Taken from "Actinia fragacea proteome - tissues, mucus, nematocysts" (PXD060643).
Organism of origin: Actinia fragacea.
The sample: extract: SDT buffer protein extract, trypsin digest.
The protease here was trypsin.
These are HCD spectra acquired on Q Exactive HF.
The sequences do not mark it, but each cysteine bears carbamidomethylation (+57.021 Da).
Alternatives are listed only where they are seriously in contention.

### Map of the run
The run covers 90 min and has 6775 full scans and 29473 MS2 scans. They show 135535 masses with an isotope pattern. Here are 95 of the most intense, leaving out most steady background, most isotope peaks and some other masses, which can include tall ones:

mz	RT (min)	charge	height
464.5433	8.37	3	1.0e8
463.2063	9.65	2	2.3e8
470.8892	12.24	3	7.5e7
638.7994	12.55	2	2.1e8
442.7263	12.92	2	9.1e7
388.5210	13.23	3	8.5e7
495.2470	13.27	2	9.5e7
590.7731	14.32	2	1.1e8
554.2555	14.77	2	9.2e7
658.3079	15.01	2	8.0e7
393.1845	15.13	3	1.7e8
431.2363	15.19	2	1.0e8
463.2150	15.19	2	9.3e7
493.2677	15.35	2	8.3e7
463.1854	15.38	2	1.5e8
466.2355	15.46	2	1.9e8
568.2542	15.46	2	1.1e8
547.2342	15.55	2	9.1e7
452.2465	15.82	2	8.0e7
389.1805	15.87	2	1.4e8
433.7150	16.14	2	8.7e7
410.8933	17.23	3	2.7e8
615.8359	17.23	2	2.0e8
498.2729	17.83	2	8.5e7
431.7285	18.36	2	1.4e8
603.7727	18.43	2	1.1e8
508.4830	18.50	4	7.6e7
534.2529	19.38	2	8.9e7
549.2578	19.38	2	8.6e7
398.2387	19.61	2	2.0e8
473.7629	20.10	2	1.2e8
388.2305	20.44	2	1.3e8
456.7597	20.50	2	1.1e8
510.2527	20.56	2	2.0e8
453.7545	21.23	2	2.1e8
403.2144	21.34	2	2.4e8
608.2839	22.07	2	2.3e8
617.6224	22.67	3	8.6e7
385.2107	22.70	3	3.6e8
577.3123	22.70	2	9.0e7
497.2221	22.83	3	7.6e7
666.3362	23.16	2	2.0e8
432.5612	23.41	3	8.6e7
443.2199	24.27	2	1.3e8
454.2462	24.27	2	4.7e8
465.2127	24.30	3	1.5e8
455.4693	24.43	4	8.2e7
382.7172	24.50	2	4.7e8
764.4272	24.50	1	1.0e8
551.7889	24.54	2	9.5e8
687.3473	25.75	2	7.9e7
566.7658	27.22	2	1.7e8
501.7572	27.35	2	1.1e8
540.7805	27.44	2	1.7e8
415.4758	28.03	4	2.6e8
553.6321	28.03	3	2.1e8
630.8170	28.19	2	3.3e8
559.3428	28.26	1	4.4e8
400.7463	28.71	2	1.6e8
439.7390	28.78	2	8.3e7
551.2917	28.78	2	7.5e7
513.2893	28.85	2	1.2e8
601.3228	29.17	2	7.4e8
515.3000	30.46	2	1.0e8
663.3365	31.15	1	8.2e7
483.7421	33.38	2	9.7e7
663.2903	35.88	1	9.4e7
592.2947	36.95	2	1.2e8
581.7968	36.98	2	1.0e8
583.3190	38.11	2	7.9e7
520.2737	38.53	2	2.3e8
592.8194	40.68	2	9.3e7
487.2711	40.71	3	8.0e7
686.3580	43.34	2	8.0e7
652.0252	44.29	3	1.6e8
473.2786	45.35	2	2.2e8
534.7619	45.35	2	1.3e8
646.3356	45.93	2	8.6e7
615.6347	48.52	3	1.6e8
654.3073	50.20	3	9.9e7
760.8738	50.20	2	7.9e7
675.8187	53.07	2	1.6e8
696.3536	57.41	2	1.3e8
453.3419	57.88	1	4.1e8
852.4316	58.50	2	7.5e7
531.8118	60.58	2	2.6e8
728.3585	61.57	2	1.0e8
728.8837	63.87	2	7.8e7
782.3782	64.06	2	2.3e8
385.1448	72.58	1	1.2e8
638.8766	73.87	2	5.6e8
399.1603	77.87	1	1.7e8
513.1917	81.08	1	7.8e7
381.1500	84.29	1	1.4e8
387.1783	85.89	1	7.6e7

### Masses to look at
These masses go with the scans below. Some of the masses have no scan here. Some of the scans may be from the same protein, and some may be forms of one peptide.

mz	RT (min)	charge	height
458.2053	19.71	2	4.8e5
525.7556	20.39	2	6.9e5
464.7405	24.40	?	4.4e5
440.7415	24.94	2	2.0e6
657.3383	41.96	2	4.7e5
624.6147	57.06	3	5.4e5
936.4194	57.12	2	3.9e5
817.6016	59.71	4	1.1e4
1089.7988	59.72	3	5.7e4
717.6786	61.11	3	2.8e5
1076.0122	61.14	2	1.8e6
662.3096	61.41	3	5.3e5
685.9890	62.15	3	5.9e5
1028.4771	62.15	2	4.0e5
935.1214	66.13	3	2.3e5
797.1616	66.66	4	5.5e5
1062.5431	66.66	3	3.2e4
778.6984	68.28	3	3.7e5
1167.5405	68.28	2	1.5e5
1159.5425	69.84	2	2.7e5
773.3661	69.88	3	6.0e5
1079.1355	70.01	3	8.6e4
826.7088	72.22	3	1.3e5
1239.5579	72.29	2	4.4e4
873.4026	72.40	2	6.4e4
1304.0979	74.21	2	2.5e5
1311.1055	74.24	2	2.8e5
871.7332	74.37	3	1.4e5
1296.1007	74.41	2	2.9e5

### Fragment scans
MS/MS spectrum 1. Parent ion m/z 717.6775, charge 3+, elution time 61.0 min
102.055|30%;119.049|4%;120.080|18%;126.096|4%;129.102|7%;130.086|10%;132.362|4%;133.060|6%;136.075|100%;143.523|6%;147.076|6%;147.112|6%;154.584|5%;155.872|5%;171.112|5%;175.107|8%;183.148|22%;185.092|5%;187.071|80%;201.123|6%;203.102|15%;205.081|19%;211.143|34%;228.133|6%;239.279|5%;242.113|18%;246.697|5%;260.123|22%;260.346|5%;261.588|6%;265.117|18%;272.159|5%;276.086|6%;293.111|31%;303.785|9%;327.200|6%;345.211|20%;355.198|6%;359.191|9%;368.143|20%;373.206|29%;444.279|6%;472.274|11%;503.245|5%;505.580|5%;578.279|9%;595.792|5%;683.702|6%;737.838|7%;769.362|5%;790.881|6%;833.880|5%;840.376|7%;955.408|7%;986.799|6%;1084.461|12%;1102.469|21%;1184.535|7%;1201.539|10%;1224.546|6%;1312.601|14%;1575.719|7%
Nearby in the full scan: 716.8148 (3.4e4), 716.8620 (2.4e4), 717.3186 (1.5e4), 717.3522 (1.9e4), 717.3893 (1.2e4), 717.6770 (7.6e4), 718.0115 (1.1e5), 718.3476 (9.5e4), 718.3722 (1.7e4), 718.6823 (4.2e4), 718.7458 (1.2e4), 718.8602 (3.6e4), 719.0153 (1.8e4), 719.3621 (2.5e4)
Assigned peaks: 205.08 is y2, 368.14 is y3, 578.28 is y5, 840.38 is y16^2, 203.10 is b2, 260.12 is b3, 373.21 is b4, 472.27 is b5, 737.84 is b15^2, 187.07 is y2-H2O, 1312.60 is y13-H2O, 185.09 is b2-H2O, 242.11 is b3-H2O, 355.20 is b4-H2O, 175.11 is a2, 345.21 is a4, 444.28 is a5, 171.11 is int GI, 183.15 is int PI-CO, 201.12 is int TV, 211.14 is int PI, 265.12 is int YE-CO, 272.16 is int TGI, 293.11 is int YE, 503.25 is int PIYE, 102.06 is immonium E, 120.08 is immonium F, 136.08 is immonium Y
Candidate: TTGIVFDSGDGVSHTVPIYEG
Reliability: 0.90
From: Actin, cytoplasmic-like (LOC116301916, A0A6P8IJM9, Actinia tenebrosa)

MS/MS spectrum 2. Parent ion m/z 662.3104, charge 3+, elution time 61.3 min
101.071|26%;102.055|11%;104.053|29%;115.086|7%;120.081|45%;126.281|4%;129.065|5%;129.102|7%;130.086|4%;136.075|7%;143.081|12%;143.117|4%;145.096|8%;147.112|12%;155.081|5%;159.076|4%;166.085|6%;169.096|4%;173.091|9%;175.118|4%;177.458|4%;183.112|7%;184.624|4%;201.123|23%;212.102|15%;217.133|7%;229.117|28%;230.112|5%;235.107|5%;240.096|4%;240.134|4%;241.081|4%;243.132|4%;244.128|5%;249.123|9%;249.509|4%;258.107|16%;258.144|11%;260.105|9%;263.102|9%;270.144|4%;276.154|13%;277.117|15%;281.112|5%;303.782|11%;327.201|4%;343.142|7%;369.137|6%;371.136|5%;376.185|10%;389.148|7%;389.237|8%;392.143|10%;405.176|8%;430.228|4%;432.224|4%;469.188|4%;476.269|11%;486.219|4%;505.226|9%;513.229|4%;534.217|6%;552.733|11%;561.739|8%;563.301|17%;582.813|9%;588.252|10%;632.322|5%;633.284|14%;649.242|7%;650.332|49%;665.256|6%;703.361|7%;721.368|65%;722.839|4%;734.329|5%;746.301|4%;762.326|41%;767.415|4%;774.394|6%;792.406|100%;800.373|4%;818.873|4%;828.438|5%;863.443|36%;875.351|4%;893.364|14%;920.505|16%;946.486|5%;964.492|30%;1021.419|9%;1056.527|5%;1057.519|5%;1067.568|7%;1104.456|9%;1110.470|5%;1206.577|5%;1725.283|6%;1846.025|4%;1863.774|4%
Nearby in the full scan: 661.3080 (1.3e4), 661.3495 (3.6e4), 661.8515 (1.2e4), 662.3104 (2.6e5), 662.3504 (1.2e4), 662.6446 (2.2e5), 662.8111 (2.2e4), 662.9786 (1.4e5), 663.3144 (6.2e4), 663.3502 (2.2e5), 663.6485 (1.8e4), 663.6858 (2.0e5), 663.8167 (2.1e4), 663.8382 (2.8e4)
Assigned peaks: 147.11 is y1, 276.15 is y2, 389.24 is y3, 476.27 is y4, 563.30 is y5, 650.33 is y6, 721.37 is y7, 792.41 is y8, 863.44 is y9, 432.22 is y9^2, 964.49 is y10, 229.12 is b2, 376.19 is b3, 505.23 is b4, 633.28 is b5, 762.33 is b6, 893.36 is b7, 1021.42 is b8, 129.10 is y1-H2O, 130.09 is y1-NH3, 258.14 is y2-H2O, 632.32 is y6-H2O, 703.36 is y7-H2O, 774.39 is y8-H2O, 946.49 is y10-H2O, 875.35 is b7-H2O, 1104.46 is b9-H2O, 201.12 is a2, 734.33 is a6, 115.09 is int AA-CO, 143.08 is int AA, 145.10 is int TA-CO, 155.08 is int TA-H2O, 159.08 is int AS, 173.09 is int TA, 212.10 is int QT-H2O, 230.11 is int QT, 235.11 is int DF-CO, 240.10 is int EQ-H2O, 243.13 is int LE, 244.13 is int TAA, 249.12 is int FE-CO, 258.11 is int EQ, 260.11 is int MQ, 263.10 is int DF, 277.12 is int FE, 371.14 is int QEM-H2O, 389.15 is int QEM, 392.14 is int DFE, 405.18 is int FEQ, 534.22 is int FEQE, 101.07 is immonium Q, 102.06 is immonium E, 104.05 is immonium M, 120.08 is immonium F
Candidate: LDFEQEMQTAAASSSLEK
Reliability: 0.99
From: Actin, cytoplasmic-like (LOC116301916, A0A6P8IJM9, Actinia tenebrosa)

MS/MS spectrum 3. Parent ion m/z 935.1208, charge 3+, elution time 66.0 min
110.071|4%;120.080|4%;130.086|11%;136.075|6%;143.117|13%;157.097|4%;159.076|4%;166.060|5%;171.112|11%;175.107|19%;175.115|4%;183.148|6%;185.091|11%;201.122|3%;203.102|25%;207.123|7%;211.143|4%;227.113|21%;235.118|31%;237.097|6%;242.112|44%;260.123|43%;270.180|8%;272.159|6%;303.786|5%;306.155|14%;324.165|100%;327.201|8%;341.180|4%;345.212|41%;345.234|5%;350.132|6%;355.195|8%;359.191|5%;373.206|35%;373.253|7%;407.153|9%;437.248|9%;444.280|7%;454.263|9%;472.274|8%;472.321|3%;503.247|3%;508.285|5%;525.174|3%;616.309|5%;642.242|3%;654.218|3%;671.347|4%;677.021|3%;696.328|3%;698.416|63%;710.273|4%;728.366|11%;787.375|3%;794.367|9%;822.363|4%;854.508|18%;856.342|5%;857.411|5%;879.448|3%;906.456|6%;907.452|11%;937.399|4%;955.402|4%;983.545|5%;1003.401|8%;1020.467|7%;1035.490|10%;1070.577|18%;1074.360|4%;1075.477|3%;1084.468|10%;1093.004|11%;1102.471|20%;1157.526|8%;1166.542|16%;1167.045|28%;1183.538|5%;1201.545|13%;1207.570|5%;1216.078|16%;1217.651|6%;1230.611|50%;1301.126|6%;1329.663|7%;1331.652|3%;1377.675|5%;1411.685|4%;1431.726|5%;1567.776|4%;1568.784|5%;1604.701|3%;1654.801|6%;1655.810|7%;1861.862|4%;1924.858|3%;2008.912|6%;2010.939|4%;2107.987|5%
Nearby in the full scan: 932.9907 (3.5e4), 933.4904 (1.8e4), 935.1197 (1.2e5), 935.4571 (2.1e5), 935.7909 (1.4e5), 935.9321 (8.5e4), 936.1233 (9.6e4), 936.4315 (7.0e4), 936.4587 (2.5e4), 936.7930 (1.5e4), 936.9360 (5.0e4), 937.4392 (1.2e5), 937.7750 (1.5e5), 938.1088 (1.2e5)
Compared with scan 1, the neutral mass is about 652.33 Da heavier. Recurring here: scan 1's b2, b3, b4 and b5. Shifted by that mass, divided by the ion's charge: scan 1's y2 to 857.41 (y8 here), y3 to 1020.47 (y9 here), y5 to 1230.61 (y11 here), y16^2 to 1166.54 (y22^2 here).
Assigned peaks: 227.11 is y2, 324.17 is y3, 437.25 is y4, 508.29 is y5, 671.35 is y6, 728.37 is y7, 857.41 is y8, 1020.47 is y9, 1230.61 is y11, 1567.78 is y14, 1654.80 is y15, 1035.49 is y20^2, 1093.00 is y21^2, 1166.54 is y22^2, 1216.08 is y23^2, 1301.13 is y25^2, 203.10 is b2, 260.12 is b3, 373.21 is b4, 472.27 is b5, 787.38 is b16^2, 306.16 is y3-H2O, 1157.53 is y22-H2O^2, 185.09 is b2-H2O, 242.11 is b3-H2O, 355.20 is b4-H2O, 454.26 is b5-H2O, 175.11 is a2, 345.21 is a4, 444.28 is a5, 143.12 is int GI-CO, 157.10 is int GV, 159.08 is int TG, 171.11 is int GI, 183.15 is int PI-CO, 201.12 is int TV, 207.12 is int PH-CO, 211.14 is int PI, 235.12 is int PH, 270.18 is int GIV, 272.16 is int TGI, 350.13 is int FDS, 407.15 is int FDSG, 503.25 is int PIYE, 110.07 is immonium H, 120.08 is immonium F, 136.08 is immonium Y, 1167.05 is y22^2 iso1, 1568.78 is y14 iso1, 1655.81 is y15 iso1
Candidate: TTGIVFDSGDGVSHTVPIYEGYALPHA
Reliability: 0.99
From: Actin, cytoplasmic-like (LOC116301916, A0A6P8IJM9, Actinia tenebrosa)

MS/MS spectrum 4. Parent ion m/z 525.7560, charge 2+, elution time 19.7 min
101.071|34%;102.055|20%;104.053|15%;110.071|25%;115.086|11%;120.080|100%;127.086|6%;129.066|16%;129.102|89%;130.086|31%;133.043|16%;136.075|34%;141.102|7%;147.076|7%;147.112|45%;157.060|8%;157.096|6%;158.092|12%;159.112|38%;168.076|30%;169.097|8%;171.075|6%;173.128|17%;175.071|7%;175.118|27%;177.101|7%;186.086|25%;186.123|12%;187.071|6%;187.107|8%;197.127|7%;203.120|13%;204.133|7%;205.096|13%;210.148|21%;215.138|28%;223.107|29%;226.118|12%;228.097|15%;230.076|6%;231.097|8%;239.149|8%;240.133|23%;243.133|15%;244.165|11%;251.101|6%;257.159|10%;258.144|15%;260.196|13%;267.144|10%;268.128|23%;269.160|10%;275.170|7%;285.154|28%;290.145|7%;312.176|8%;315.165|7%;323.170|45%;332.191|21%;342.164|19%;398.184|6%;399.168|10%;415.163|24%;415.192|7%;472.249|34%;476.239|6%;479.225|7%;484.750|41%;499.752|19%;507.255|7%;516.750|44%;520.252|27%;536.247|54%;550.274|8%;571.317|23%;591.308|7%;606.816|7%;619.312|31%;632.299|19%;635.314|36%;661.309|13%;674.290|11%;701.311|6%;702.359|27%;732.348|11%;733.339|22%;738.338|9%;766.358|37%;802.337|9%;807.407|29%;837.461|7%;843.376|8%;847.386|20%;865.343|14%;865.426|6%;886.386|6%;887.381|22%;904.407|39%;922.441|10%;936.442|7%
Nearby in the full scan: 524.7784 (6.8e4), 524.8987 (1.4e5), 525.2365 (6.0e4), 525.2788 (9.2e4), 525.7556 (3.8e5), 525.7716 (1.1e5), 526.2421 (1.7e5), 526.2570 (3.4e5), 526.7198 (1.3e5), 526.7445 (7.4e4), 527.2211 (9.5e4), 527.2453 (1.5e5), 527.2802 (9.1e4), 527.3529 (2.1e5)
Assigned peaks: 147.11 is y1, 275.17 is y2, 332.19 is y3, 479.23 is y4, 536.25 is y5, 635.31 is y6, 766.36 is y7, 865.43 is y8, 922.44 is y9, 186.09 is b2, 285.15 is b3, 129.10 is y1-H2O, 130.09 is y1-NH3, 258.14 is y2-NH3, 315.17 is y3-NH3, 472.25 is y5-CH4SO, 571.32 is y6-CH4SO, 702.36 is y7-CH4SO, 168.08 is b2-H2O, 267.14 is b3-H2O, 268.13 is b3-NH3, 398.18 is b4-H2O, 399.17 is b4-NH3, 701.31 is b7-H2O, 886.39 is b9-H2O, 101.07 is a1, 158.09 is a2, 257.16 is a3, 516.75 is prec-H2O^2, 104.05 is immonium M
Candidate: QGVMVGM[Oxidation]GQK
Reliability: 0.99
From: Actin, cytoplasmic-like (LOC116301916, A0A6P8IJM9, Actinia tenebrosa)

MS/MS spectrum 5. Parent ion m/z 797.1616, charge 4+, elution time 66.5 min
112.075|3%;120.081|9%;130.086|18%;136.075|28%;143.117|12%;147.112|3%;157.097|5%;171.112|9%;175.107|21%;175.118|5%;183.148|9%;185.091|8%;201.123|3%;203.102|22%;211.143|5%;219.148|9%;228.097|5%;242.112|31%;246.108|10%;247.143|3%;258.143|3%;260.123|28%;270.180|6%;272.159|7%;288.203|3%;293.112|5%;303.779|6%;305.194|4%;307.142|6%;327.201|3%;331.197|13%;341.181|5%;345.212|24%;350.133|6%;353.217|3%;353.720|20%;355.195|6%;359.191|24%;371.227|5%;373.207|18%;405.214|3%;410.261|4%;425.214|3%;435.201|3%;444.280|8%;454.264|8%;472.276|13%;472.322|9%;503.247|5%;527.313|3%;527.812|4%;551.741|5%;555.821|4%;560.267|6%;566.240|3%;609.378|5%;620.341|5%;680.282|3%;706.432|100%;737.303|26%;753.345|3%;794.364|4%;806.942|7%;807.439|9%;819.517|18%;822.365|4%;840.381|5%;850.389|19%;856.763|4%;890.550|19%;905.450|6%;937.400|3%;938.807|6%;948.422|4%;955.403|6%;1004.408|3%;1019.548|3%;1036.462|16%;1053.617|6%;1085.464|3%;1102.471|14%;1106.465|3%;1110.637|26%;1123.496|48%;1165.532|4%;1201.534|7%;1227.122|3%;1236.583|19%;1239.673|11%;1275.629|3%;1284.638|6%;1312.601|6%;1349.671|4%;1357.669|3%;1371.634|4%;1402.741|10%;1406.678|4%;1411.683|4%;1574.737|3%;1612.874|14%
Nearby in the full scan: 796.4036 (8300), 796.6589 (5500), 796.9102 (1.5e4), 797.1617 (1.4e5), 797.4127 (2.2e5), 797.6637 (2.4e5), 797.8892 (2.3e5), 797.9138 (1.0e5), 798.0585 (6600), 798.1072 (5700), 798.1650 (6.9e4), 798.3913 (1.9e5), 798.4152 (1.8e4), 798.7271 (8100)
Compared with scan 3, the neutral mass is about 382.28 Da heavier. Recurring here: that scan's b2, b3, b4 and b5. Moved by the same mass: scan 3's y2 to 609.38 (y5 here), y3 to 706.43 (y6 here), y4 to 819.52 (y7 here), y5 to 890.55 (y8 here), y6 to 1053.62 (y9 here).
Assigned peaks: 175.12 is y1, 288.20 is y2, 472.32 is y4, 609.38 is y5, 305.19 is y5^2, 706.43 is y6, 353.72 is y6^2, 819.52 is y7, 410.26 is y7^2, 890.55 is y8, 1053.62 is y9, 527.31 is y9^2, 1110.64 is y10, 555.82 is y10^2, 1239.67 is y11, 620.34 is y11^2, 1402.74 is y12, 1612.87 is y14, 806.94 is y14^2, 203.10 is b2, 260.12 is b3, 373.21 is b4, 472.28 is b5, 1275.63 is y24-NH3^2, 185.09 is b2-H2O, 242.11 is b3-H2O, 355.20 is b4-H2O, 454.26 is b5-H2O, 175.11 is a2, 345.21 is a4, 444.28 is a5, 143.12 is int GI-CO, 157.10 is int GV, 171.11 is int GI, 183.15 is int PI-CO, 201.12 is int TV, 211.14 is int PI, 219.15 is int VF-CO, 247.14 is int VF, 270.18 is int GIV, 272.16 is int TGI, 293.11 is int YE, 350.13 is int FDS, 371.23 is int TGIV, 405.21 is int GYAL, 425.21 is int VSHT, 503.25 is int PIYE, 560.27 is int PIYEG, 120.08 is immonium F, 136.08 is immonium Y, 527.81 is y9^2 iso1, 807.44 is y14^2 iso1
Candidate: TTGIVFDSGDGVSHTVPIYEGYALPHAILR
Reliability: 0.99
From: Actin, cytoplasmic-like (LOC116301916, A0A6P8IJM9, Actinia tenebrosa)
Looks chimeric with: TSGLISWLGNMQCK, charge 2, m/z 797.89; its peaks: 147.11 is y1, 246.11 is b3, 307.14 is y2, 359.19 is b4, 435.20 is y3, 566.24 is y4, 680.28 is y5, 737.30 is y6, 850.39 is y7, 1036.46 is y8, 1123.50 is y9, 1236.58 is y10, 1349.67 is y11, 1406.68 is y12

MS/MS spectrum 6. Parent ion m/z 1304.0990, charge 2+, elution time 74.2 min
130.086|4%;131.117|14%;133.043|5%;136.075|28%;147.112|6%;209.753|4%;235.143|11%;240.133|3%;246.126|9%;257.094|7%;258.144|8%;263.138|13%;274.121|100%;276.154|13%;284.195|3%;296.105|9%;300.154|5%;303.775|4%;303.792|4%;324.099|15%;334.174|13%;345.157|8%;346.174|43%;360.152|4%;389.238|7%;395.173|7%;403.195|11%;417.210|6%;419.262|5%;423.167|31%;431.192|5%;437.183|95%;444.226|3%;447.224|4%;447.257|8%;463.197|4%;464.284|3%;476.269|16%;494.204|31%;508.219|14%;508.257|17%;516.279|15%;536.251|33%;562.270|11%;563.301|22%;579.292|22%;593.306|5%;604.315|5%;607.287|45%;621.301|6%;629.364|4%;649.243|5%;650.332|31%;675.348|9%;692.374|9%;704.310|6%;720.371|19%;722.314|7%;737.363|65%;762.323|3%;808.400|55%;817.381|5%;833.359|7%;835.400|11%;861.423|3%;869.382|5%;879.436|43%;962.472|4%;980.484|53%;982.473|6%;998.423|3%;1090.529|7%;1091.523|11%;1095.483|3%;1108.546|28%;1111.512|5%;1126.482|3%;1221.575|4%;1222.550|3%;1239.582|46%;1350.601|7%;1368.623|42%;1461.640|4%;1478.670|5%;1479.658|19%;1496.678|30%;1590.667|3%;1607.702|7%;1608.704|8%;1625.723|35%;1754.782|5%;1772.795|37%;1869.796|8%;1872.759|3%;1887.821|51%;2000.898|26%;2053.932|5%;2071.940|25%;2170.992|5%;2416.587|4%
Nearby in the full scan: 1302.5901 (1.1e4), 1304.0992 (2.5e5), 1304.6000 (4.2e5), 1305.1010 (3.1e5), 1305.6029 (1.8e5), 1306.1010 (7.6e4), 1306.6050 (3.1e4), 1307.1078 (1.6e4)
Assigned peaks: 147.11 is y1, 276.15 is y2, 389.24 is y3, 476.27 is y4, 563.30 is y5, 650.33 is y6, 737.36 is y7, 808.40 is y8, 879.44 is y9, 980.48 is y10, 1108.55 is y11, 1496.68 is y14, 1625.72 is y15, 1772.80 is y16, 1887.82 is y17, 2000.90 is y18, 2071.94 is y19, 2170.99 is y20, 274.12 is b2, 437.18 is b3, 536.25 is b4, 607.29 is b5, 720.37 is b6, 835.40 is b7, 982.47 is b8, 1111.51 is b9, 130.09 is y1-NH3, 258.14 is y2-H2O, 861.42 is y9-H2O, 962.47 is y10-H2O, 1090.53 is y11-H2O, 1091.52 is y11-NH3, 1478.67 is y14-H2O, 1479.66 is y14-NH3, 1607.70 is y15-H2O, 1608.70 is y15-NH3, 1754.78 is y16-H2O, 1869.80 is y17-H2O, 2053.93 is y19-H2O, 817.38 is b7-H2O, 1350.60 is b11-H2O, 246.13 is a2, 508.26 is a4, 579.29 is a5, 692.37 is a6, 235.14 is int YV-CO, 263.14 is int YV, 284.20 is int VAL, 296.11 is int CY-CO, 300.15 is int ALD, 324.10 is int CY, 334.17 is int YVA, 423.17 is int CYV, 447.22 is int ALDF, 447.26 is int YVAL, 494.20 is int CYVA, 133.04 is immonium C(cam), 136.08 is immonium Y
Candidate: LCYVALDFEQEMQTAASSSSLEK
Reliability: 0.99
From: a variant or close relative of Actin, cytoplasmic-like (LOC116301916, A0A6P8IJM9, Actinia tenebrosa)

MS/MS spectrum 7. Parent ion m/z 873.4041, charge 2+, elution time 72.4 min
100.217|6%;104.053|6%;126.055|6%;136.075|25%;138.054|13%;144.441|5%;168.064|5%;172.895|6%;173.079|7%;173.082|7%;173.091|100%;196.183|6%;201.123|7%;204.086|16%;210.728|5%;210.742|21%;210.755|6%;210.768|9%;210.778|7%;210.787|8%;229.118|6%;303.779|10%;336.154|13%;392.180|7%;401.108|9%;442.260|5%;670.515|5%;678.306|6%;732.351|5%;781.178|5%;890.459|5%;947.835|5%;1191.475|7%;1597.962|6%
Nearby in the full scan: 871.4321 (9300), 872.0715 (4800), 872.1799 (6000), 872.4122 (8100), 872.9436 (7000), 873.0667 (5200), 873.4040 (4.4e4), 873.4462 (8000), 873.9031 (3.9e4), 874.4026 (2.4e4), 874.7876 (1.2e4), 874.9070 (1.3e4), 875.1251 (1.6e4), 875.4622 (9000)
Assigned peaks: 173.09 is y2, 336.15 is y3, 229.12 is b2, 392.18 is b3, 678.31 is b6, 890.46 is b8, 201.12 is a2, 104.05 is immonium M, 136.08 is immonium Y
Candidate: DLYANTVLSGGSTMYPG
Reliability: 0.90
From: Actin, cytoplasmic-like (LOC116301916, A0A6P8IJM9, Actinia tenebrosa)

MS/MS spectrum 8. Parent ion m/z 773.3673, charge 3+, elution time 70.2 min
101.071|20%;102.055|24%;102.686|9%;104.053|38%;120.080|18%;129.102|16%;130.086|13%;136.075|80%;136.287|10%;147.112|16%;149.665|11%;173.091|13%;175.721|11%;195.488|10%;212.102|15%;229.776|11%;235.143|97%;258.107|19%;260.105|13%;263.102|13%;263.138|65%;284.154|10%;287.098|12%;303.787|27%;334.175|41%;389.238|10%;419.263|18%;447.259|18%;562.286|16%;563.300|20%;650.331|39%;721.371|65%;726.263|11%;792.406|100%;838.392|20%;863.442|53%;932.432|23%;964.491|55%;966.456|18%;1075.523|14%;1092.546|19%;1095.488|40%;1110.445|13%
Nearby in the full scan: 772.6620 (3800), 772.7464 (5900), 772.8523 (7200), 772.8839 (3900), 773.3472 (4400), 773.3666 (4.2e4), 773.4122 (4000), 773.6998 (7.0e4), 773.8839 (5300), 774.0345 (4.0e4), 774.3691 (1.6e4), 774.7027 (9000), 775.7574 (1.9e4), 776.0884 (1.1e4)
Compared with scan 2, this peptide measures about 333.17 Da heavier. Recurring here: scan 2's y1, y3, y5, y6, y7, y8, y9 and y10. Moved by the same mass: that scan's b2 to 562.29 (b5 here), b4 to 838.39 (b7 here), b5 to 966.46 (b8 here), b6 to 1095.49 (b9 here).
Assigned peaks: 147.11 is y1, 389.24 is y3, 563.30 is y5, 650.33 is y6, 721.37 is y7, 792.41 is y8, 863.44 is y9, 964.49 is y10, 1092.55 is y11, 263.14 is b2, 334.18 is b3, 447.26 is b4, 562.29 is b5, 838.39 is b7, 966.46 is b8, 1095.49 is b9, 129.10 is y1-H2O, 130.09 is y1-NH3, 1075.52 is y11-NH3, 235.14 is a2, 419.26 is a4, 173.09 is int TA, 258.11 is int EQ, 260.11 is int MQ, 263.10 is int DF, 101.07 is immonium Q, 102.06 is immonium E, 104.05 is immonium M, 120.08 is immonium F, 136.08 is immonium Y
Candidate: YVALDFEQEMQTAAASSSLEK
Reliability: 0.99
From: Actin, cytoplasmic-like (LOC116301916, A0A6P8IJM9, Actinia tenebrosa)

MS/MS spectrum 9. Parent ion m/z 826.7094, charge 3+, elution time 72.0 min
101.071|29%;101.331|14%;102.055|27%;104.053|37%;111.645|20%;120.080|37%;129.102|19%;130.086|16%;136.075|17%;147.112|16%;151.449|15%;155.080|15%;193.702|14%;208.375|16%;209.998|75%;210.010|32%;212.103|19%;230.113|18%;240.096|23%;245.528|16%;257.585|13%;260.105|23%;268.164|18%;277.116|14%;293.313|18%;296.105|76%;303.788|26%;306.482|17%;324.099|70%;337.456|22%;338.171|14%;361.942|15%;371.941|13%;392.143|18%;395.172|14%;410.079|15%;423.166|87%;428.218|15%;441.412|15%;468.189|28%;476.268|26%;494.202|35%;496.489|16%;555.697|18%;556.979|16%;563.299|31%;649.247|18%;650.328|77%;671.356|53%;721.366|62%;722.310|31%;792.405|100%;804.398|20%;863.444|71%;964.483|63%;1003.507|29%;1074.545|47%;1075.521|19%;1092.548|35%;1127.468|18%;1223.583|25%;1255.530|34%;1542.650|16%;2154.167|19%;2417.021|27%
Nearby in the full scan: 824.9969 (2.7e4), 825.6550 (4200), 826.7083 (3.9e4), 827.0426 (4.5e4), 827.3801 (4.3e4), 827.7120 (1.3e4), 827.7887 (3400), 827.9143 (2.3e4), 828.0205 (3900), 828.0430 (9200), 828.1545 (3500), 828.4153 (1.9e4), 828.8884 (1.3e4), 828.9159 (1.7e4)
Relative to scan 8, the neutral mass is about 160.03 Da heavier. The peaks in common include that scan's y1, y5, y6, y7, y8, y9, y10 and y11. Shifted by that mass: that scan's b2 to 423.17 (b3 here), b3 to 494.20 (b4 here), b5 to 722.31 (b6 here), b9 to 1255.53 (b10 here).
Assigned peaks: 147.11 is y1, 476.27 is y4, 563.30 is y5, 650.33 is y6, 721.37 is y7, 792.41 is y8, 863.44 is y9, 964.48 is y10, 1092.55 is y11, 1223.58 is y12, 324.10 is b2, 423.17 is b3, 494.20 is b4, 722.31 is b6, 1255.53 is b10, 129.10 is y1-H2O, 130.09 is y1-NH3, 1074.55 is y11-H2O, 1075.52 is y11-NH3, 296.11 is a2, 395.17 is a3, 212.10 is int QT-H2O, 230.11 is int QT, 260.11 is int MQ, 277.12 is int FE, 392.14 is int DFE, 101.07 is immonium Q, 102.06 is immonium E, 104.05 is immonium M, 120.08 is immonium F, 136.08 is immonium Y
Candidate: CYVALDFEQEMQTAAASSSLEK
Reliability: 0.99
From: Actin, cytoplasmic-like (LOC116301916, A0A6P8IJM9, Actinia tenebrosa)

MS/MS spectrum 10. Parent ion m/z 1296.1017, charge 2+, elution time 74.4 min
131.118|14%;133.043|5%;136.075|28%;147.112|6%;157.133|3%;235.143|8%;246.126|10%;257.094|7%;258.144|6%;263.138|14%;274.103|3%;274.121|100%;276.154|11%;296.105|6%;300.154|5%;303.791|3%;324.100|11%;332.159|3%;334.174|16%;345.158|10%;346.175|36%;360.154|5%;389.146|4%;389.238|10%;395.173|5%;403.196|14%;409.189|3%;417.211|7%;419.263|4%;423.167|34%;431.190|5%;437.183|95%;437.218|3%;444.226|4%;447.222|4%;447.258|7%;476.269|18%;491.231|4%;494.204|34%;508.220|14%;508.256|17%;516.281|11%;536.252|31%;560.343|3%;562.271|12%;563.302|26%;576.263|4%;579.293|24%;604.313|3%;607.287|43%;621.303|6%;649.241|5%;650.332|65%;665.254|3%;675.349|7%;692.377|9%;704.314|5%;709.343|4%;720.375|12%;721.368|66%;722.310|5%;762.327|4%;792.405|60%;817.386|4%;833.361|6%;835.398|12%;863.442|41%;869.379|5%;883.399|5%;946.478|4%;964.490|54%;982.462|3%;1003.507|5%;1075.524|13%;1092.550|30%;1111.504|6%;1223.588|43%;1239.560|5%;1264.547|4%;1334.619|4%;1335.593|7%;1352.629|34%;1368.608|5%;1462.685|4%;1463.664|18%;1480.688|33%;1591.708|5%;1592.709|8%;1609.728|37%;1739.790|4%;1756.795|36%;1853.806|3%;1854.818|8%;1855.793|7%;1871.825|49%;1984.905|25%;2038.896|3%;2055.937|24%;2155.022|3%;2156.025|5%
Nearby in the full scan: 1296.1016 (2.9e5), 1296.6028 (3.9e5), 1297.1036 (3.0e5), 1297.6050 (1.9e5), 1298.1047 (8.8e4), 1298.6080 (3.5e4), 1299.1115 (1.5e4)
Against scan 9, the neutral mass is about 113.08 Da heavier. Recurring here: scan 9's y5, y6, y7, y8, y9, y10, y11 and y12. Moved by the same mass: that scan's b2 to 437.18 (b3 here), b3 to 536.25 (b4 here), b4 to 607.29 (b5 here), b6 to 835.40 (b7 here), b10 to 1368.61 (b11 here).
Assigned peaks: 147.11 is y1, 276.15 is y2, 389.24 is y3, 476.27 is y4, 563.30 is y5, 650.33 is y6, 721.37 is y7, 792.41 is y8, 863.44 is y9, 964.49 is y10, 1092.55 is y11, 1223.59 is y12, 1352.63 is y13, 1480.69 is y14, 1609.73 is y15, 1756.80 is y16, 1871.83 is y17, 1984.91 is y18, 2055.94 is y19, 2155.02 is y20, 274.12 is b2, 437.18 is b3, 536.25 is b4, 607.29 is b5, 720.38 is b6, 835.40 is b7, 982.46 is b8, 1111.50 is b9, 1239.56 is b10, 1368.61 is b11, 258.14 is y2-H2O, 946.48 is y10-H2O, 1075.52 is y11-NH3, 1334.62 is y13-H2O, 1335.59 is y13-NH3, 1462.69 is y14-H2O, 1463.66 is y14-NH3, 1591.71 is y15-H2O, 1592.71 is y15-NH3, 817.39 is b7-H2O, 1853.81 is b16-NH3, 246.13 is a2, 409.19 is a3, 508.26 is a4, 579.29 is a5, 692.38 is a6, 235.14 is int YV-CO, 263.14 is int YV, 296.11 is int CY-CO, 300.15 is int ALD, 324.10 is int CY, 334.17 is int YVA, 389.15 is int QEM, 423.17 is int CYV, 447.22 is int ALDF, 447.26 is int YVAL, 494.20 is int CYVA, 133.04 is immonium C(cam), 136.08 is immonium Y, 2156.03 is y20 iso1
Candidate: LCYVALDFEQEMQTAAASSSLEK
Reliability: 0.99
From: Actin, cytoplasmic-like (LOC116301916, A0A6P8IJM9, Actinia tenebrosa)

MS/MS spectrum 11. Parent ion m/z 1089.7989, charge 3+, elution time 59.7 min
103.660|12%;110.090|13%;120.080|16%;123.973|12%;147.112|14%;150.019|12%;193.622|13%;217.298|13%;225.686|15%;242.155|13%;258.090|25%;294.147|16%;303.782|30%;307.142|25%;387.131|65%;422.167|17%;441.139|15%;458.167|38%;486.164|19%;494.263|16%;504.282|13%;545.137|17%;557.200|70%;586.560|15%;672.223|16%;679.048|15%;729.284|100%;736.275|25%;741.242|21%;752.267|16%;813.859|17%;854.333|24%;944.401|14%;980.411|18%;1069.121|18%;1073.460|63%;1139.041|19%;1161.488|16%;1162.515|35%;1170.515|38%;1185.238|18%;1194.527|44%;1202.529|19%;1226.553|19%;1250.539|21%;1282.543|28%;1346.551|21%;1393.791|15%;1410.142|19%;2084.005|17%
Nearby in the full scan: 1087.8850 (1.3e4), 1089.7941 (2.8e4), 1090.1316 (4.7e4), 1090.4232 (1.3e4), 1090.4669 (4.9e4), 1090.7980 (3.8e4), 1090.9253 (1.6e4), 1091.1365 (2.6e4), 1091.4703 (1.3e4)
Assigned peaks: 147.11 is y1, 294.15 is y2, 494.26 is y4, 1161.49 is y9, 813.86 is y14^2, 980.41 is y17^2, 1202.53 is y21^2, 258.09 is b2, 387.13 is b3, 458.17 is b4, 736.28 is b6, 120.08 is immonium F
Candidate: CPEAMFQPSFLGM[Oxidation]ESAGIHETCYNSIM[Oxidation]K
Reliability: 0.90
From: Actin, cytoplasmic-like (LOC116301916, A0A6P8IJM9, Actinia tenebrosa)

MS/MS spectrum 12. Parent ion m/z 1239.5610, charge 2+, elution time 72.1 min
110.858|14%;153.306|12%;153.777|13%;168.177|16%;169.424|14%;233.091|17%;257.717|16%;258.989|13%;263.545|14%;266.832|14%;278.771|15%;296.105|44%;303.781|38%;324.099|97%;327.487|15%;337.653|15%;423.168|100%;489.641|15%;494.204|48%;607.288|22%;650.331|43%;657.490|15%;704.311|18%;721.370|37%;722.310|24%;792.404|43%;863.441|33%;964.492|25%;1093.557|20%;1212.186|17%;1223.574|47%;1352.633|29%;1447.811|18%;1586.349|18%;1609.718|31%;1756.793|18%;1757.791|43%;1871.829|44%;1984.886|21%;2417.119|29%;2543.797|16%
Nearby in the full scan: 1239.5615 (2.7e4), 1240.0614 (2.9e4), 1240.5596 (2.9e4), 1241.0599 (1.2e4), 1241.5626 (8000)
Same neutral mass as scan 9, in a different charge state and at about the same time. The peaks in common include that scan's b4, b6, y6, y7, y8, y9, y10 and y12.
Assigned peaks: 650.33 is y6, 721.37 is y7, 792.40 is y8, 863.44 is y9, 964.49 is y10, 1223.57 is y12, 1352.63 is y13, 1609.72 is y15, 1756.79 is y16, 1871.83 is y17, 1984.89 is y18, 324.10 is b2, 423.17 is b3, 494.20 is b4, 607.29 is b5, 722.31 is b6, 704.31 is b6-H2O, 296.11 is a2
Candidate: CYVALDFEQEMQTAAASSSLEK
Reliability: 0.99
From: Actin, cytoplasmic-like (LOC116301916, A0A6P8IJM9, Actinia tenebrosa)

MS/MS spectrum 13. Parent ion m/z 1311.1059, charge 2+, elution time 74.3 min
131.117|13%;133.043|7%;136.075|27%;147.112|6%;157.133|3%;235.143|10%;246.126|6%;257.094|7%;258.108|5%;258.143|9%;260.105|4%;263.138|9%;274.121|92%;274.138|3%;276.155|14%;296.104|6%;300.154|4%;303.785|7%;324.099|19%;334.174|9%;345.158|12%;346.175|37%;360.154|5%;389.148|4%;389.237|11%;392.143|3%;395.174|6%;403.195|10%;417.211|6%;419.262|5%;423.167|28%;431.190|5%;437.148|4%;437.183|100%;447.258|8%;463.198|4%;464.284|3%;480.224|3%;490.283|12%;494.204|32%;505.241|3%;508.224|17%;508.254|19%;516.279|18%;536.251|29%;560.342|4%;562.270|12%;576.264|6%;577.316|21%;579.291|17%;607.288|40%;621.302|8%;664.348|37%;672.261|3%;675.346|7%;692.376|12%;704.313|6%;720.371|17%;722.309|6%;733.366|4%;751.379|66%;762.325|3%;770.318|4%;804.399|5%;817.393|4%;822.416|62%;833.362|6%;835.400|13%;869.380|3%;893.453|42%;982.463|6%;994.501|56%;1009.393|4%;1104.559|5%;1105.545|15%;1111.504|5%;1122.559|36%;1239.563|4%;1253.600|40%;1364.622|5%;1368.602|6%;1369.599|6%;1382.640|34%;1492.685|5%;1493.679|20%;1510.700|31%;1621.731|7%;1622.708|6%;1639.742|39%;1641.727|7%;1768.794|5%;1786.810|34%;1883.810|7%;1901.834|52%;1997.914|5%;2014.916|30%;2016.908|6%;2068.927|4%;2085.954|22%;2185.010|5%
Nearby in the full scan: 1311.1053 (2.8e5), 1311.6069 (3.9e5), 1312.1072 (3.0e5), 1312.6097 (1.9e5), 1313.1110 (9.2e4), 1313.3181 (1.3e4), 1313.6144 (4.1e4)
Assigned peaks: no assignments
Candidate: unknown

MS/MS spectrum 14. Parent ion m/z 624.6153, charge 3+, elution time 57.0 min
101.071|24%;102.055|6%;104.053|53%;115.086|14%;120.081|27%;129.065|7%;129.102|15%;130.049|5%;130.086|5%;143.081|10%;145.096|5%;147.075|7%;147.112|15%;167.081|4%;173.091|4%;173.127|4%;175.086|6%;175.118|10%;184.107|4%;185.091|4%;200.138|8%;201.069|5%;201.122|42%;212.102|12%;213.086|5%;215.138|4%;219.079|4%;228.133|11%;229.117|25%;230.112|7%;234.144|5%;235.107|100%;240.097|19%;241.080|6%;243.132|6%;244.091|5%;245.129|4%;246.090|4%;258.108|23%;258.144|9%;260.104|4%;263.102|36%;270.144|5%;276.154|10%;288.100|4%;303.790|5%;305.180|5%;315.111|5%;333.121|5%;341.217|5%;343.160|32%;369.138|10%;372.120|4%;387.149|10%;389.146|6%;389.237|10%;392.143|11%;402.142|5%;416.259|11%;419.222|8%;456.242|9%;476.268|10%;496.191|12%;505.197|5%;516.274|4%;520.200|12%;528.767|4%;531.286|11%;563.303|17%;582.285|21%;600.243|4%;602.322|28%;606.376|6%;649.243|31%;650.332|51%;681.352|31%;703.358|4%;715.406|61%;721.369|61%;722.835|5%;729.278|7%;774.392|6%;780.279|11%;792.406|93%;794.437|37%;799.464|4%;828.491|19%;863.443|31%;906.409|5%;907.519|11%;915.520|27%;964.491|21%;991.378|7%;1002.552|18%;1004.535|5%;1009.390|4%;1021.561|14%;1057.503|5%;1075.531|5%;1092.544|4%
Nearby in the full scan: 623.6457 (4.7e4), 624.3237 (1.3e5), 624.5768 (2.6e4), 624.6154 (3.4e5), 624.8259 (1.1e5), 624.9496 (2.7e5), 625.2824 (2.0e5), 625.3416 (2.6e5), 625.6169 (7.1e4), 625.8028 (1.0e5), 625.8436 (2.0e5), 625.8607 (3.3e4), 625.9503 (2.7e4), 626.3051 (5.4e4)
Relative to scan 2, the neutral mass is about 113.09 Da lighter. Recurring here: that scan's y3, y4, y5, y6, y7, y8, y9 and y10. Shifted by that mass: scan 2's b3 to 263.10 (b2 here), b4 to 392.14 (b3 here), b5 to 520.20 (b4 here), b6 to 649.24 (b5 here), b7 to 780.28 (b6 here).
Assigned peaks: 147.11 is y1, 276.15 is y2, 389.24 is y3, 476.27 is y4, 563.30 is y5, 650.33 is y6, 721.37 is y7, 792.41 is y8, 863.44 is y9, 964.49 is y10, 1092.54 is y11, 263.10 is b2, 392.14 is b3, 520.20 is b4, 649.24 is b5, 780.28 is b6, 1009.39 is b8, 129.10 is y1-H2O, 130.09 is y1-NH3, 258.14 is y2-H2O, 703.36 is y7-H2O, 774.39 is y8-H2O, 991.38 is b8-H2O, 235.11 is a2, 115.09 is int AA-CO, 143.08 is int AA, 145.10 is int TA-CO, 173.09 is int TA, 173.13 is int SL-CO, 201.12 is int SL, 212.10 is int QT-H2O, 215.14 is int LE-CO, 230.11 is int QT, 240.10 is int EQ-H2O, 243.13 is int LE, 258.11 is int EQ, 260.10 is int MQ, 369.14 is int EQE-H2O, 387.15 is int EQE, 389.15 is int QEM, 101.07 is immonium Q, 102.06 is immonium E, 104.05 is immonium M, 120.08 is immonium F
Candidate: DFEQEMQTAAASSSLEK
Reliability: 0.99
From: Actin, cytoplasmic-like (LOC116301916, A0A6P8IJM9, Actinia tenebrosa)

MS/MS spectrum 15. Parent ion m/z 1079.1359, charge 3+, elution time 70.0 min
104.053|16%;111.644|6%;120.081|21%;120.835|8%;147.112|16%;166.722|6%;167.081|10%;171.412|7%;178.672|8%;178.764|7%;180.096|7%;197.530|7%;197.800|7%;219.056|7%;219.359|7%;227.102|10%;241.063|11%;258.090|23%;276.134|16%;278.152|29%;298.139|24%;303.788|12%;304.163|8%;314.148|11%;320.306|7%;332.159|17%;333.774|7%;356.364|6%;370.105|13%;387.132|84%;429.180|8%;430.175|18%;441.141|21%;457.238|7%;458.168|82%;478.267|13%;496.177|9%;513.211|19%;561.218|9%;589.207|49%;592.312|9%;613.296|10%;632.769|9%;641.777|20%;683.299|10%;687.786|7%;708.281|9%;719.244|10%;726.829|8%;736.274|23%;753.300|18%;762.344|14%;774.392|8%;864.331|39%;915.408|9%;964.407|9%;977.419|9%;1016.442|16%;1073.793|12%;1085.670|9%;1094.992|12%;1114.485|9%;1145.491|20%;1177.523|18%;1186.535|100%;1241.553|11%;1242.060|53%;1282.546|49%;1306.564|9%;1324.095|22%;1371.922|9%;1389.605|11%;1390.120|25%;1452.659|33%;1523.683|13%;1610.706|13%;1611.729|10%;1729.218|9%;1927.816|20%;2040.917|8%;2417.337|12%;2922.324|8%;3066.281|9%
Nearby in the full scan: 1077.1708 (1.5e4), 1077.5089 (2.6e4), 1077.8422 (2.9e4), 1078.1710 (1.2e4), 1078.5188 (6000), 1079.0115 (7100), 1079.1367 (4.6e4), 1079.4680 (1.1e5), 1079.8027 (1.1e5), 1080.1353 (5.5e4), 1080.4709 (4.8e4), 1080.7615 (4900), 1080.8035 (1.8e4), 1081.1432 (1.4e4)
Against scan 11, the neutral mass is about 31.99 Da lighter. Recurring here: that scan's b2, b3, b4, b6 and y1. Moved by the same mass, divided by the ion's charge: that scan's y17^2 to 964.41, y21^2 to 1186.54.
Assigned peaks: 147.11 is y1, 278.15 is y2, 478.27 is y4, 592.31 is y5, 915.41 is y7, 1016.44 is y8, 1145.49 is y9, 1282.55 is y10, 641.78 is y10^2, 1452.66 is y12, 726.83 is y12^2, 1523.68 is y13, 762.34 is y13^2, 1610.71 is y14, 1927.82 is y17, 964.41 is y17^2, 2040.92 is y18, 1186.54 is y21^2, 1324.10 is y23^2, 1389.61 is y24^2, 258.09 is b2, 387.13 is b3, 458.17 is b4, 589.21 is b5, 736.27 is b6, 864.33 is b7, 632.77 is y10-H2O^2, 1177.52 is y21-H2O^2, 1241.55 is y22-H2O^2, 1242.06 is y22-NH3^2, 430.18 is a4, 708.28 is a6, 227.10 is int PE, 276.13 is int FQ, 298.14 is int PEA, 314.15 is int PSF-H2O, 332.16 is int PSF, 429.18 is int PEAM, 104.05 is immonium M, 120.08 is immonium F
Candidate: CPEAMFQPSFLGMESAGIHETCYNSIMK
Reliability: 0.99
From: Actin, cytoplasmic-like (LOC116301916, A0A6P8IJM9, Actinia tenebrosa)

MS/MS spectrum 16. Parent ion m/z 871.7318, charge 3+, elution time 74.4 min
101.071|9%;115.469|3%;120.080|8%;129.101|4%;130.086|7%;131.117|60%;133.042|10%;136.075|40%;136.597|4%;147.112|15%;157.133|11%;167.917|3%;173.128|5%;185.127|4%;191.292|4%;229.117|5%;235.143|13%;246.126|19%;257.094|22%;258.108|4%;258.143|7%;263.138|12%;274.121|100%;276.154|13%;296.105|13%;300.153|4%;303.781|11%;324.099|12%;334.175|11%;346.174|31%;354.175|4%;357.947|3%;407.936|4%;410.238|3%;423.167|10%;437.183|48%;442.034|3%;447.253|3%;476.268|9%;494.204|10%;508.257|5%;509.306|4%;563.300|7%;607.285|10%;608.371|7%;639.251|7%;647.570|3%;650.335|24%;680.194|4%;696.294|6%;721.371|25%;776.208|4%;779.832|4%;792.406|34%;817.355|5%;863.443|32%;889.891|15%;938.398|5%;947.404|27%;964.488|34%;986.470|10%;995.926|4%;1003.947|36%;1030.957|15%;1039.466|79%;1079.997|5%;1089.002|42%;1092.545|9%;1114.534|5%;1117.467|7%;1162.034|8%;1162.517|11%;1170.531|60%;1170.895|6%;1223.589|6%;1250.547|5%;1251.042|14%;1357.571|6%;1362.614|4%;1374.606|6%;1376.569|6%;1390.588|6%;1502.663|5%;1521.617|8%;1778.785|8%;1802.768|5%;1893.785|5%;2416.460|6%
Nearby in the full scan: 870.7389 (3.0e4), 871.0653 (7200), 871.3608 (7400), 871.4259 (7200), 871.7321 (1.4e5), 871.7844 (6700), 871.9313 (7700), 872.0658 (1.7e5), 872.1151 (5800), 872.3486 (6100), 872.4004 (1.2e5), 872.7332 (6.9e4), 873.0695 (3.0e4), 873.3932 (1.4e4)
Against scan 10, the neutral mass is about 21.98 Da heavier. Shared peaks include scan 10's y5, y6, y7, y8, y9, y10, y11 and y12. Moved by the same mass: that scan's b11 to 1390.59, y13 to 1374.61, y14 to 1502.66, y16 to 1778.79.
Assigned peaks: 147.11 is y1, 276.15 is y2, 476.27 is y4, 563.30 is y5, 650.34 is y6, 721.37 is y7, 792.41 is y8, 863.44 is y9, 964.49 is y10, 1092.55 is y11, 1223.59 is y12, 1374.61 is y13, 1502.66 is y14, 1778.79 is y16, 889.89 is y16^2, 947.40 is y17^2, 1003.95 is y18^2, 1039.47 is y19^2, 1089.00 is y20^2, 1170.53 is y21^2, 1250.55 is y22^2, 274.12 is b2, 437.18 is b3, 607.29 is b5, 1390.59 is b11, 1521.62 is b12, 129.10 is y1-H2O, 130.09 is y1-NH3, 258.14 is y2-H2O, 1357.57 is y13-NH3, 938.40 is y17-H2O^2, 1030.96 is y19-NH3^2, 1080.00 is y20-H2O^2, 246.13 is a2, 157.13 is int AL-CO, 185.13 is int AL, 229.12 is int LD, 235.14 is int YV-CO, 258.11 is int EQ, 263.14 is int YV, 296.11 is int CY-CO, 300.15 is int ALD, 324.10 is int CY, 334.18 is int YVA, 423.17 is int CYV, 494.20 is int CYVA, 101.07 is immonium Q, 120.08 is immonium F, 133.04 is immonium C(cam), 136.08 is immonium Y, 1251.04 is y22^2 iso1
Candidate: LCYVALDFEQEMQTAAASSSLEK + a sodium ion in place of a proton (+21.982 Da) (site open)
Reliability: 0.90
From: Actin, cytoplasmic-like (LOC116301916, A0A6P8IJM9, Actinia tenebrosa)

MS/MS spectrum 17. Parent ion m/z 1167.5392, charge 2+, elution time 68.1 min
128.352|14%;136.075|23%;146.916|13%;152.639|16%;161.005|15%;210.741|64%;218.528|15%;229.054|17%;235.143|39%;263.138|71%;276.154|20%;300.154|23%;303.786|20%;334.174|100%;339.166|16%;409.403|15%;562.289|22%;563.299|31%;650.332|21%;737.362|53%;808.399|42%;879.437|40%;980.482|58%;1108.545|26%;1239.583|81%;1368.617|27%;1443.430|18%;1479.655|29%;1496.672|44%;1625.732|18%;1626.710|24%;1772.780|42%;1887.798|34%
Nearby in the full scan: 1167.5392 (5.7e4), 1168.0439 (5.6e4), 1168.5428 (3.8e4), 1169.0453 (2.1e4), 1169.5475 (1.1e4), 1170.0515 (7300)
Against scan 6, the neutral mass is about 273.12 Da lighter. The peaks in common include scan 6's y8, y9, y10, y11, y14, y15, y16 and y17. Shifted by that mass: that scan's b4 to 263.14 (b2 here), b5 to 334.17 (b3 here), b7 to 562.29 (b5 here).
Assigned peaks: 276.15 is y2, 563.30 is y5, 650.33 is y6, 737.36 is y7, 808.40 is y8, 879.44 is y9, 980.48 is y10, 1108.55 is y11, 1239.58 is y12, 1368.62 is y13, 1496.67 is y14, 1625.73 is y15, 1772.78 is y16, 1887.80 is y17, 263.14 is b2, 334.17 is b3, 562.29 is b5, 1479.66 is y14-NH3, 235.14 is a2, 300.15 is int ALD, 136.08 is immonium Y
Candidate: YVALDFEQEMQTAASSSSLEK
Reliability: 0.99
From: a variant or close relative of Actin, cytoplasmic-like (LOC116301916, A0A6P8IJM9, Actinia tenebrosa)

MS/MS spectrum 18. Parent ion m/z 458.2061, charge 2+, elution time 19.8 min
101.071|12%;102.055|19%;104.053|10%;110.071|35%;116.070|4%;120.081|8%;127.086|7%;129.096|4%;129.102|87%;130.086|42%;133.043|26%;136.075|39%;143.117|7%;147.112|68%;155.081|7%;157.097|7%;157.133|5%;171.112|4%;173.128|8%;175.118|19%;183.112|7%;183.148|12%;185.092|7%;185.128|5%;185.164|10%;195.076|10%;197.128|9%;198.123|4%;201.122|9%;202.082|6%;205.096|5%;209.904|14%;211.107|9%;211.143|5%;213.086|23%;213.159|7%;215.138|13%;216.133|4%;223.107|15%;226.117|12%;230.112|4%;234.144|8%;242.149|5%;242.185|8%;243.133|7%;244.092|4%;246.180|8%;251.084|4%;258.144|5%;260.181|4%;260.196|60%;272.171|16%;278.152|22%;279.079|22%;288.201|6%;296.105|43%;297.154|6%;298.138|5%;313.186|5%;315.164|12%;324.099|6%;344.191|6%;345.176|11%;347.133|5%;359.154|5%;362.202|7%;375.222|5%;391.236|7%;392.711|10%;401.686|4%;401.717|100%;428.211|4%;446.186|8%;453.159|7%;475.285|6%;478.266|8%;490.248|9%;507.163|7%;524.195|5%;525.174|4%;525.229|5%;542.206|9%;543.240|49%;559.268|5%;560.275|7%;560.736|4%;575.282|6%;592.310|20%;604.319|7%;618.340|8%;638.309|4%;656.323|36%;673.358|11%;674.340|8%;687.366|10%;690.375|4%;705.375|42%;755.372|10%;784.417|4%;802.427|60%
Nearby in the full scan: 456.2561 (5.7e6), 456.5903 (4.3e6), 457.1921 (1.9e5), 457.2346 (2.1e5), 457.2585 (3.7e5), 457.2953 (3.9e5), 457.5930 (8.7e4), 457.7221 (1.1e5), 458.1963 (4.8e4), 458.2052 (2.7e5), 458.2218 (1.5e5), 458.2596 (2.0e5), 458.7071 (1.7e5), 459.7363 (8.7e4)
Compared with scan 15, the neutral mass is about 2319.99 Da lighter. Recurring here: scan 15's y1, y2, y4 and y5.
Assigned peaks: 147.11 is y1, 278.15 is y2, 391.24 is y3, 478.27 is y4, 592.31 is y5, 755.37 is y6, 324.10 is b2, 525.17 is b4, 129.10 is y1-H2O, 130.09 is y1-NH3, 575.28 is y5-NH3, 507.16 is b4-H2O, 133.04 is a1, 296.11 is a2, 297.15 is int NSI-H2O, 315.16 is int NSI, 104.05 is immonium M, 136.08 is immonium Y
Candidate: CYNSIMK
Reliability: 0.99
From: Actin, cytoplasmic-like (LOC116301916, A0A6P8IJM9, Actinia tenebrosa)

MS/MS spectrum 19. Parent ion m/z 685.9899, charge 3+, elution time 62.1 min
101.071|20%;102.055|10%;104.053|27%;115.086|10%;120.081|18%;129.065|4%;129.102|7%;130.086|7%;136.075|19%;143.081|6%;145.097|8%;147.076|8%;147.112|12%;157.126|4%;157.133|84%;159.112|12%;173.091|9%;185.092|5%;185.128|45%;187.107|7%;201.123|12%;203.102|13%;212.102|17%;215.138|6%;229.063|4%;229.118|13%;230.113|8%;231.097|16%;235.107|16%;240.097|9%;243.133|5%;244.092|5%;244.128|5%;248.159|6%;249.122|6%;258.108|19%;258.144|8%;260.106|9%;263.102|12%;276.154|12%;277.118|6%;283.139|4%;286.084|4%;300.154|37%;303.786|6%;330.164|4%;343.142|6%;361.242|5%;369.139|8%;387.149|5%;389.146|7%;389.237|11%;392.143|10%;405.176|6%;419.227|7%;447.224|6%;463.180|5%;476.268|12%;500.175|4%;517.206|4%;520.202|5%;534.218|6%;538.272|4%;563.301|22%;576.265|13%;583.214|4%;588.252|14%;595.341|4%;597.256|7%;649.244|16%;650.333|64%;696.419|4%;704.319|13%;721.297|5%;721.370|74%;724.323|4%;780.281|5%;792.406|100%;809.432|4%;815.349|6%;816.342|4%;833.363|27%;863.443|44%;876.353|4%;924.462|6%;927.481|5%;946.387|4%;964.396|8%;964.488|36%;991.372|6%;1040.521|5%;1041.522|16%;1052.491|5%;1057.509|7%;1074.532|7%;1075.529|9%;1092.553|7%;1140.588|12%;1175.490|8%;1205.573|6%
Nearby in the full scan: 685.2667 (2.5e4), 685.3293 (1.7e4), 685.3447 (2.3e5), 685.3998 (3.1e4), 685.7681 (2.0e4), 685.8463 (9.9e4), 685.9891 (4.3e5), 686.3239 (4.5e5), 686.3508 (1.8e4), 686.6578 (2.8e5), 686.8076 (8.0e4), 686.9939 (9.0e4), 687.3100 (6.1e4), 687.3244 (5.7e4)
Relative to scan 2, the neutral mass is about 71.04 Da heavier. Recurring here: that scan's y3, y4, y5, y6, y7, y8, y9 and y10. Moved by the same mass: scan 2's b2 to 300.15 (b3 here), b3 to 447.22 (b4 here), b4 to 576.27 (b5 here), b5 to 704.32 (b6 here), b6 to 833.36 (b7 here).
Assigned peaks: 147.11 is y1, 276.15 is y2, 389.24 is y3, 476.27 is y4, 563.30 is y5, 650.33 is y6, 721.37 is y7, 792.41 is y8, 863.44 is y9, 964.49 is y10, 1092.55 is y11, 185.13 is b2, 300.15 is b3, 447.22 is b4, 576.27 is b5, 704.32 is b6, 833.36 is b7, 964.40 is b8, 129.10 is y1-H2O, 130.09 is y1-NH3, 258.14 is y2-H2O, 1074.53 is y11-H2O, 1075.53 is y11-NH3, 1205.57 is y12-H2O, 815.35 is b7-H2O, 816.34 is b7-NH3, 946.39 is b8-H2O, 1175.49 is b10-H2O, 157.13 is a2, 419.23 is a4, 115.09 is int AA-CO, 143.08 is int AA, 145.10 is int TA-CO, 173.09 is int TA, 201.12 is int SL, 212.10 is int QT-H2O, 215.14 is int LE-CO, 229.12 is int LD, 230.11 is int QT, 235.11 is int DF-CO, 240.10 is int EQ-H2O, 243.13 is int LE, 244.13 is int TAA, 249.12 is int FE-CO, 258.11 is int EQ, 260.11 is int MQ, 263.10 is int DF, 277.12 is int FE, 330.16 is int SLE, 369.14 is int EQE-H2O, 387.15 is int EQE, 389.15 is int QEM, 392.14 is int DFE, 405.18 is int FEQ, 517.21 is int QEMQ, 520.20 is int DFEQ, 534.22 is int FEQE, 101.07 is immonium Q, 102.06 is immonium E, 104.05 is immonium M, 120.08 is immonium F
Candidate: ALDFEQEMQTAAASSSLEK
Reliability: 0.99
From: Actin, cytoplasmic-like (LOC116301916, A0A6P8IJM9, Actinia tenebrosa)

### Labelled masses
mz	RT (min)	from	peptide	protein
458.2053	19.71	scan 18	CYNSIMK	Actin, cytoplasmic-like (A0A6P8IJM9)
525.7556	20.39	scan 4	QGVMVGM[Oxidation]GQK	Actin, cytoplasmic-like (A0A6P8IJM9)
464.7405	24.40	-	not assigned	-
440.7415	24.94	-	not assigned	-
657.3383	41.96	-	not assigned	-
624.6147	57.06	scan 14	DFEQEMQTAAASSSLEK	Actin, cytoplasmic-like (A0A6P8IJM9)
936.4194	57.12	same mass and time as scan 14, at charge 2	DFEQEMQTAAASSSLEK	Actin, cytoplasmic-like (A0A6P8IJM9)
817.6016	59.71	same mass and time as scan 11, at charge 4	CPEAMFQPSFLGM[Oxidation]ESAGIHETCYNSIM[Oxidation]K	Actin, cytoplasmic-like (A0A6P8IJM9)
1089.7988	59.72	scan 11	CPEAMFQPSFLGM[Oxidation]ESAGIHETCYNSIM[Oxidation]K	Actin, cytoplasmic-like (A0A6P8IJM9)
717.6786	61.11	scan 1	TTGIVFDSGDGVSHTVPIYEG	Actin, cytoplasmic-like (A0A6P8IJM9)
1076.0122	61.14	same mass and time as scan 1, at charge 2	TTGIVFDSGDGVSHTVPIYEG	Actin, cytoplasmic-like (A0A6P8IJM9)
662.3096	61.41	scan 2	LDFEQEMQTAAASSSLEK	Actin, cytoplasmic-like (A0A6P8IJM9)
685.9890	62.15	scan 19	ALDFEQEMQTAAASSSLEK	Actin, cytoplasmic-like (A0A6P8IJM9)
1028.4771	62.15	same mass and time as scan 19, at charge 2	ALDFEQEMQTAAASSSLEK	Actin, cytoplasmic-like (A0A6P8IJM9)
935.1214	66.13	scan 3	TTGIVFDSGDGVSHTVPIYEGYALPHA	Actin, cytoplasmic-like (A0A6P8IJM9)
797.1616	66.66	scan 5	TTGIVFDSGDGVSHTVPIYEGYALPHAILR	Actin, cytoplasmic-like (A0A6P8IJM9)
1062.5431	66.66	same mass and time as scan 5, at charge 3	TTGIVFDSGDGVSHTVPIYEGYALPHAILR	Actin, cytoplasmic-like (A0A6P8IJM9)
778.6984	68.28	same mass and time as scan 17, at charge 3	YVALDFEQEMQTAASSSSLEK	a variant or close relative of Actin, cytoplasmic-like (A0A6P8IJM9)
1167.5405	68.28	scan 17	YVALDFEQEMQTAASSSSLEK	a variant or close relative of Actin, cytoplasmic-like (A0A6P8IJM9)
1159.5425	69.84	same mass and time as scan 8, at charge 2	YVALDFEQEMQTAAASSSLEK	Actin, cytoplasmic-like (A0A6P8IJM9)
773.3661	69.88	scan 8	YVALDFEQEMQTAAASSSLEK	Actin, cytoplasmic-like (A0A6P8IJM9)
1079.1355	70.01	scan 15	CPEAMFQPSFLGMESAGIHETCYNSIMK	Actin, cytoplasmic-like (A0A6P8IJM9)
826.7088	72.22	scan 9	CYVALDFEQEMQTAAASSSLEK	Actin, cytoplasmic-like (A0A6P8IJM9)
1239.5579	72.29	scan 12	CYVALDFEQEMQTAAASSSLEK	Actin, cytoplasmic-like (A0A6P8IJM9)
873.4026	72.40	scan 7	DLYANTVLSGGSTMYPG	Actin, cytoplasmic-like (A0A6P8IJM9)
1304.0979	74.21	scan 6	LCYVALDFEQEMQTAASSSSLEK	a variant or close relative of Actin, cytoplasmic-like (A0A6P8IJM9)
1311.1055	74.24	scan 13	not assigned	-
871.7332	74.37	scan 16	LCYVALDFEQEMQTAAASSSLEK, carrying a sodium ion in place of a proton (+21.982 Da) at an undetermined site	Actin, cytoplasmic-like (A0A6P8IJM9)
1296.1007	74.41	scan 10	LCYVALDFEQEMQTAAASSSLEK	Actin, cytoplasmic-like (A0A6P8IJM9)

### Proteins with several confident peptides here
- Scans 1, 2, 3, 4, 5, 6, 7, 8, 9, 10, 11, 12, 14, 15, 16, 17, 18 and 19: 15 peptides of Actin, cytoplasmic-like (LOC116301916, A0A6P8IJM9, Actinia tenebrosa) or of its close relatives.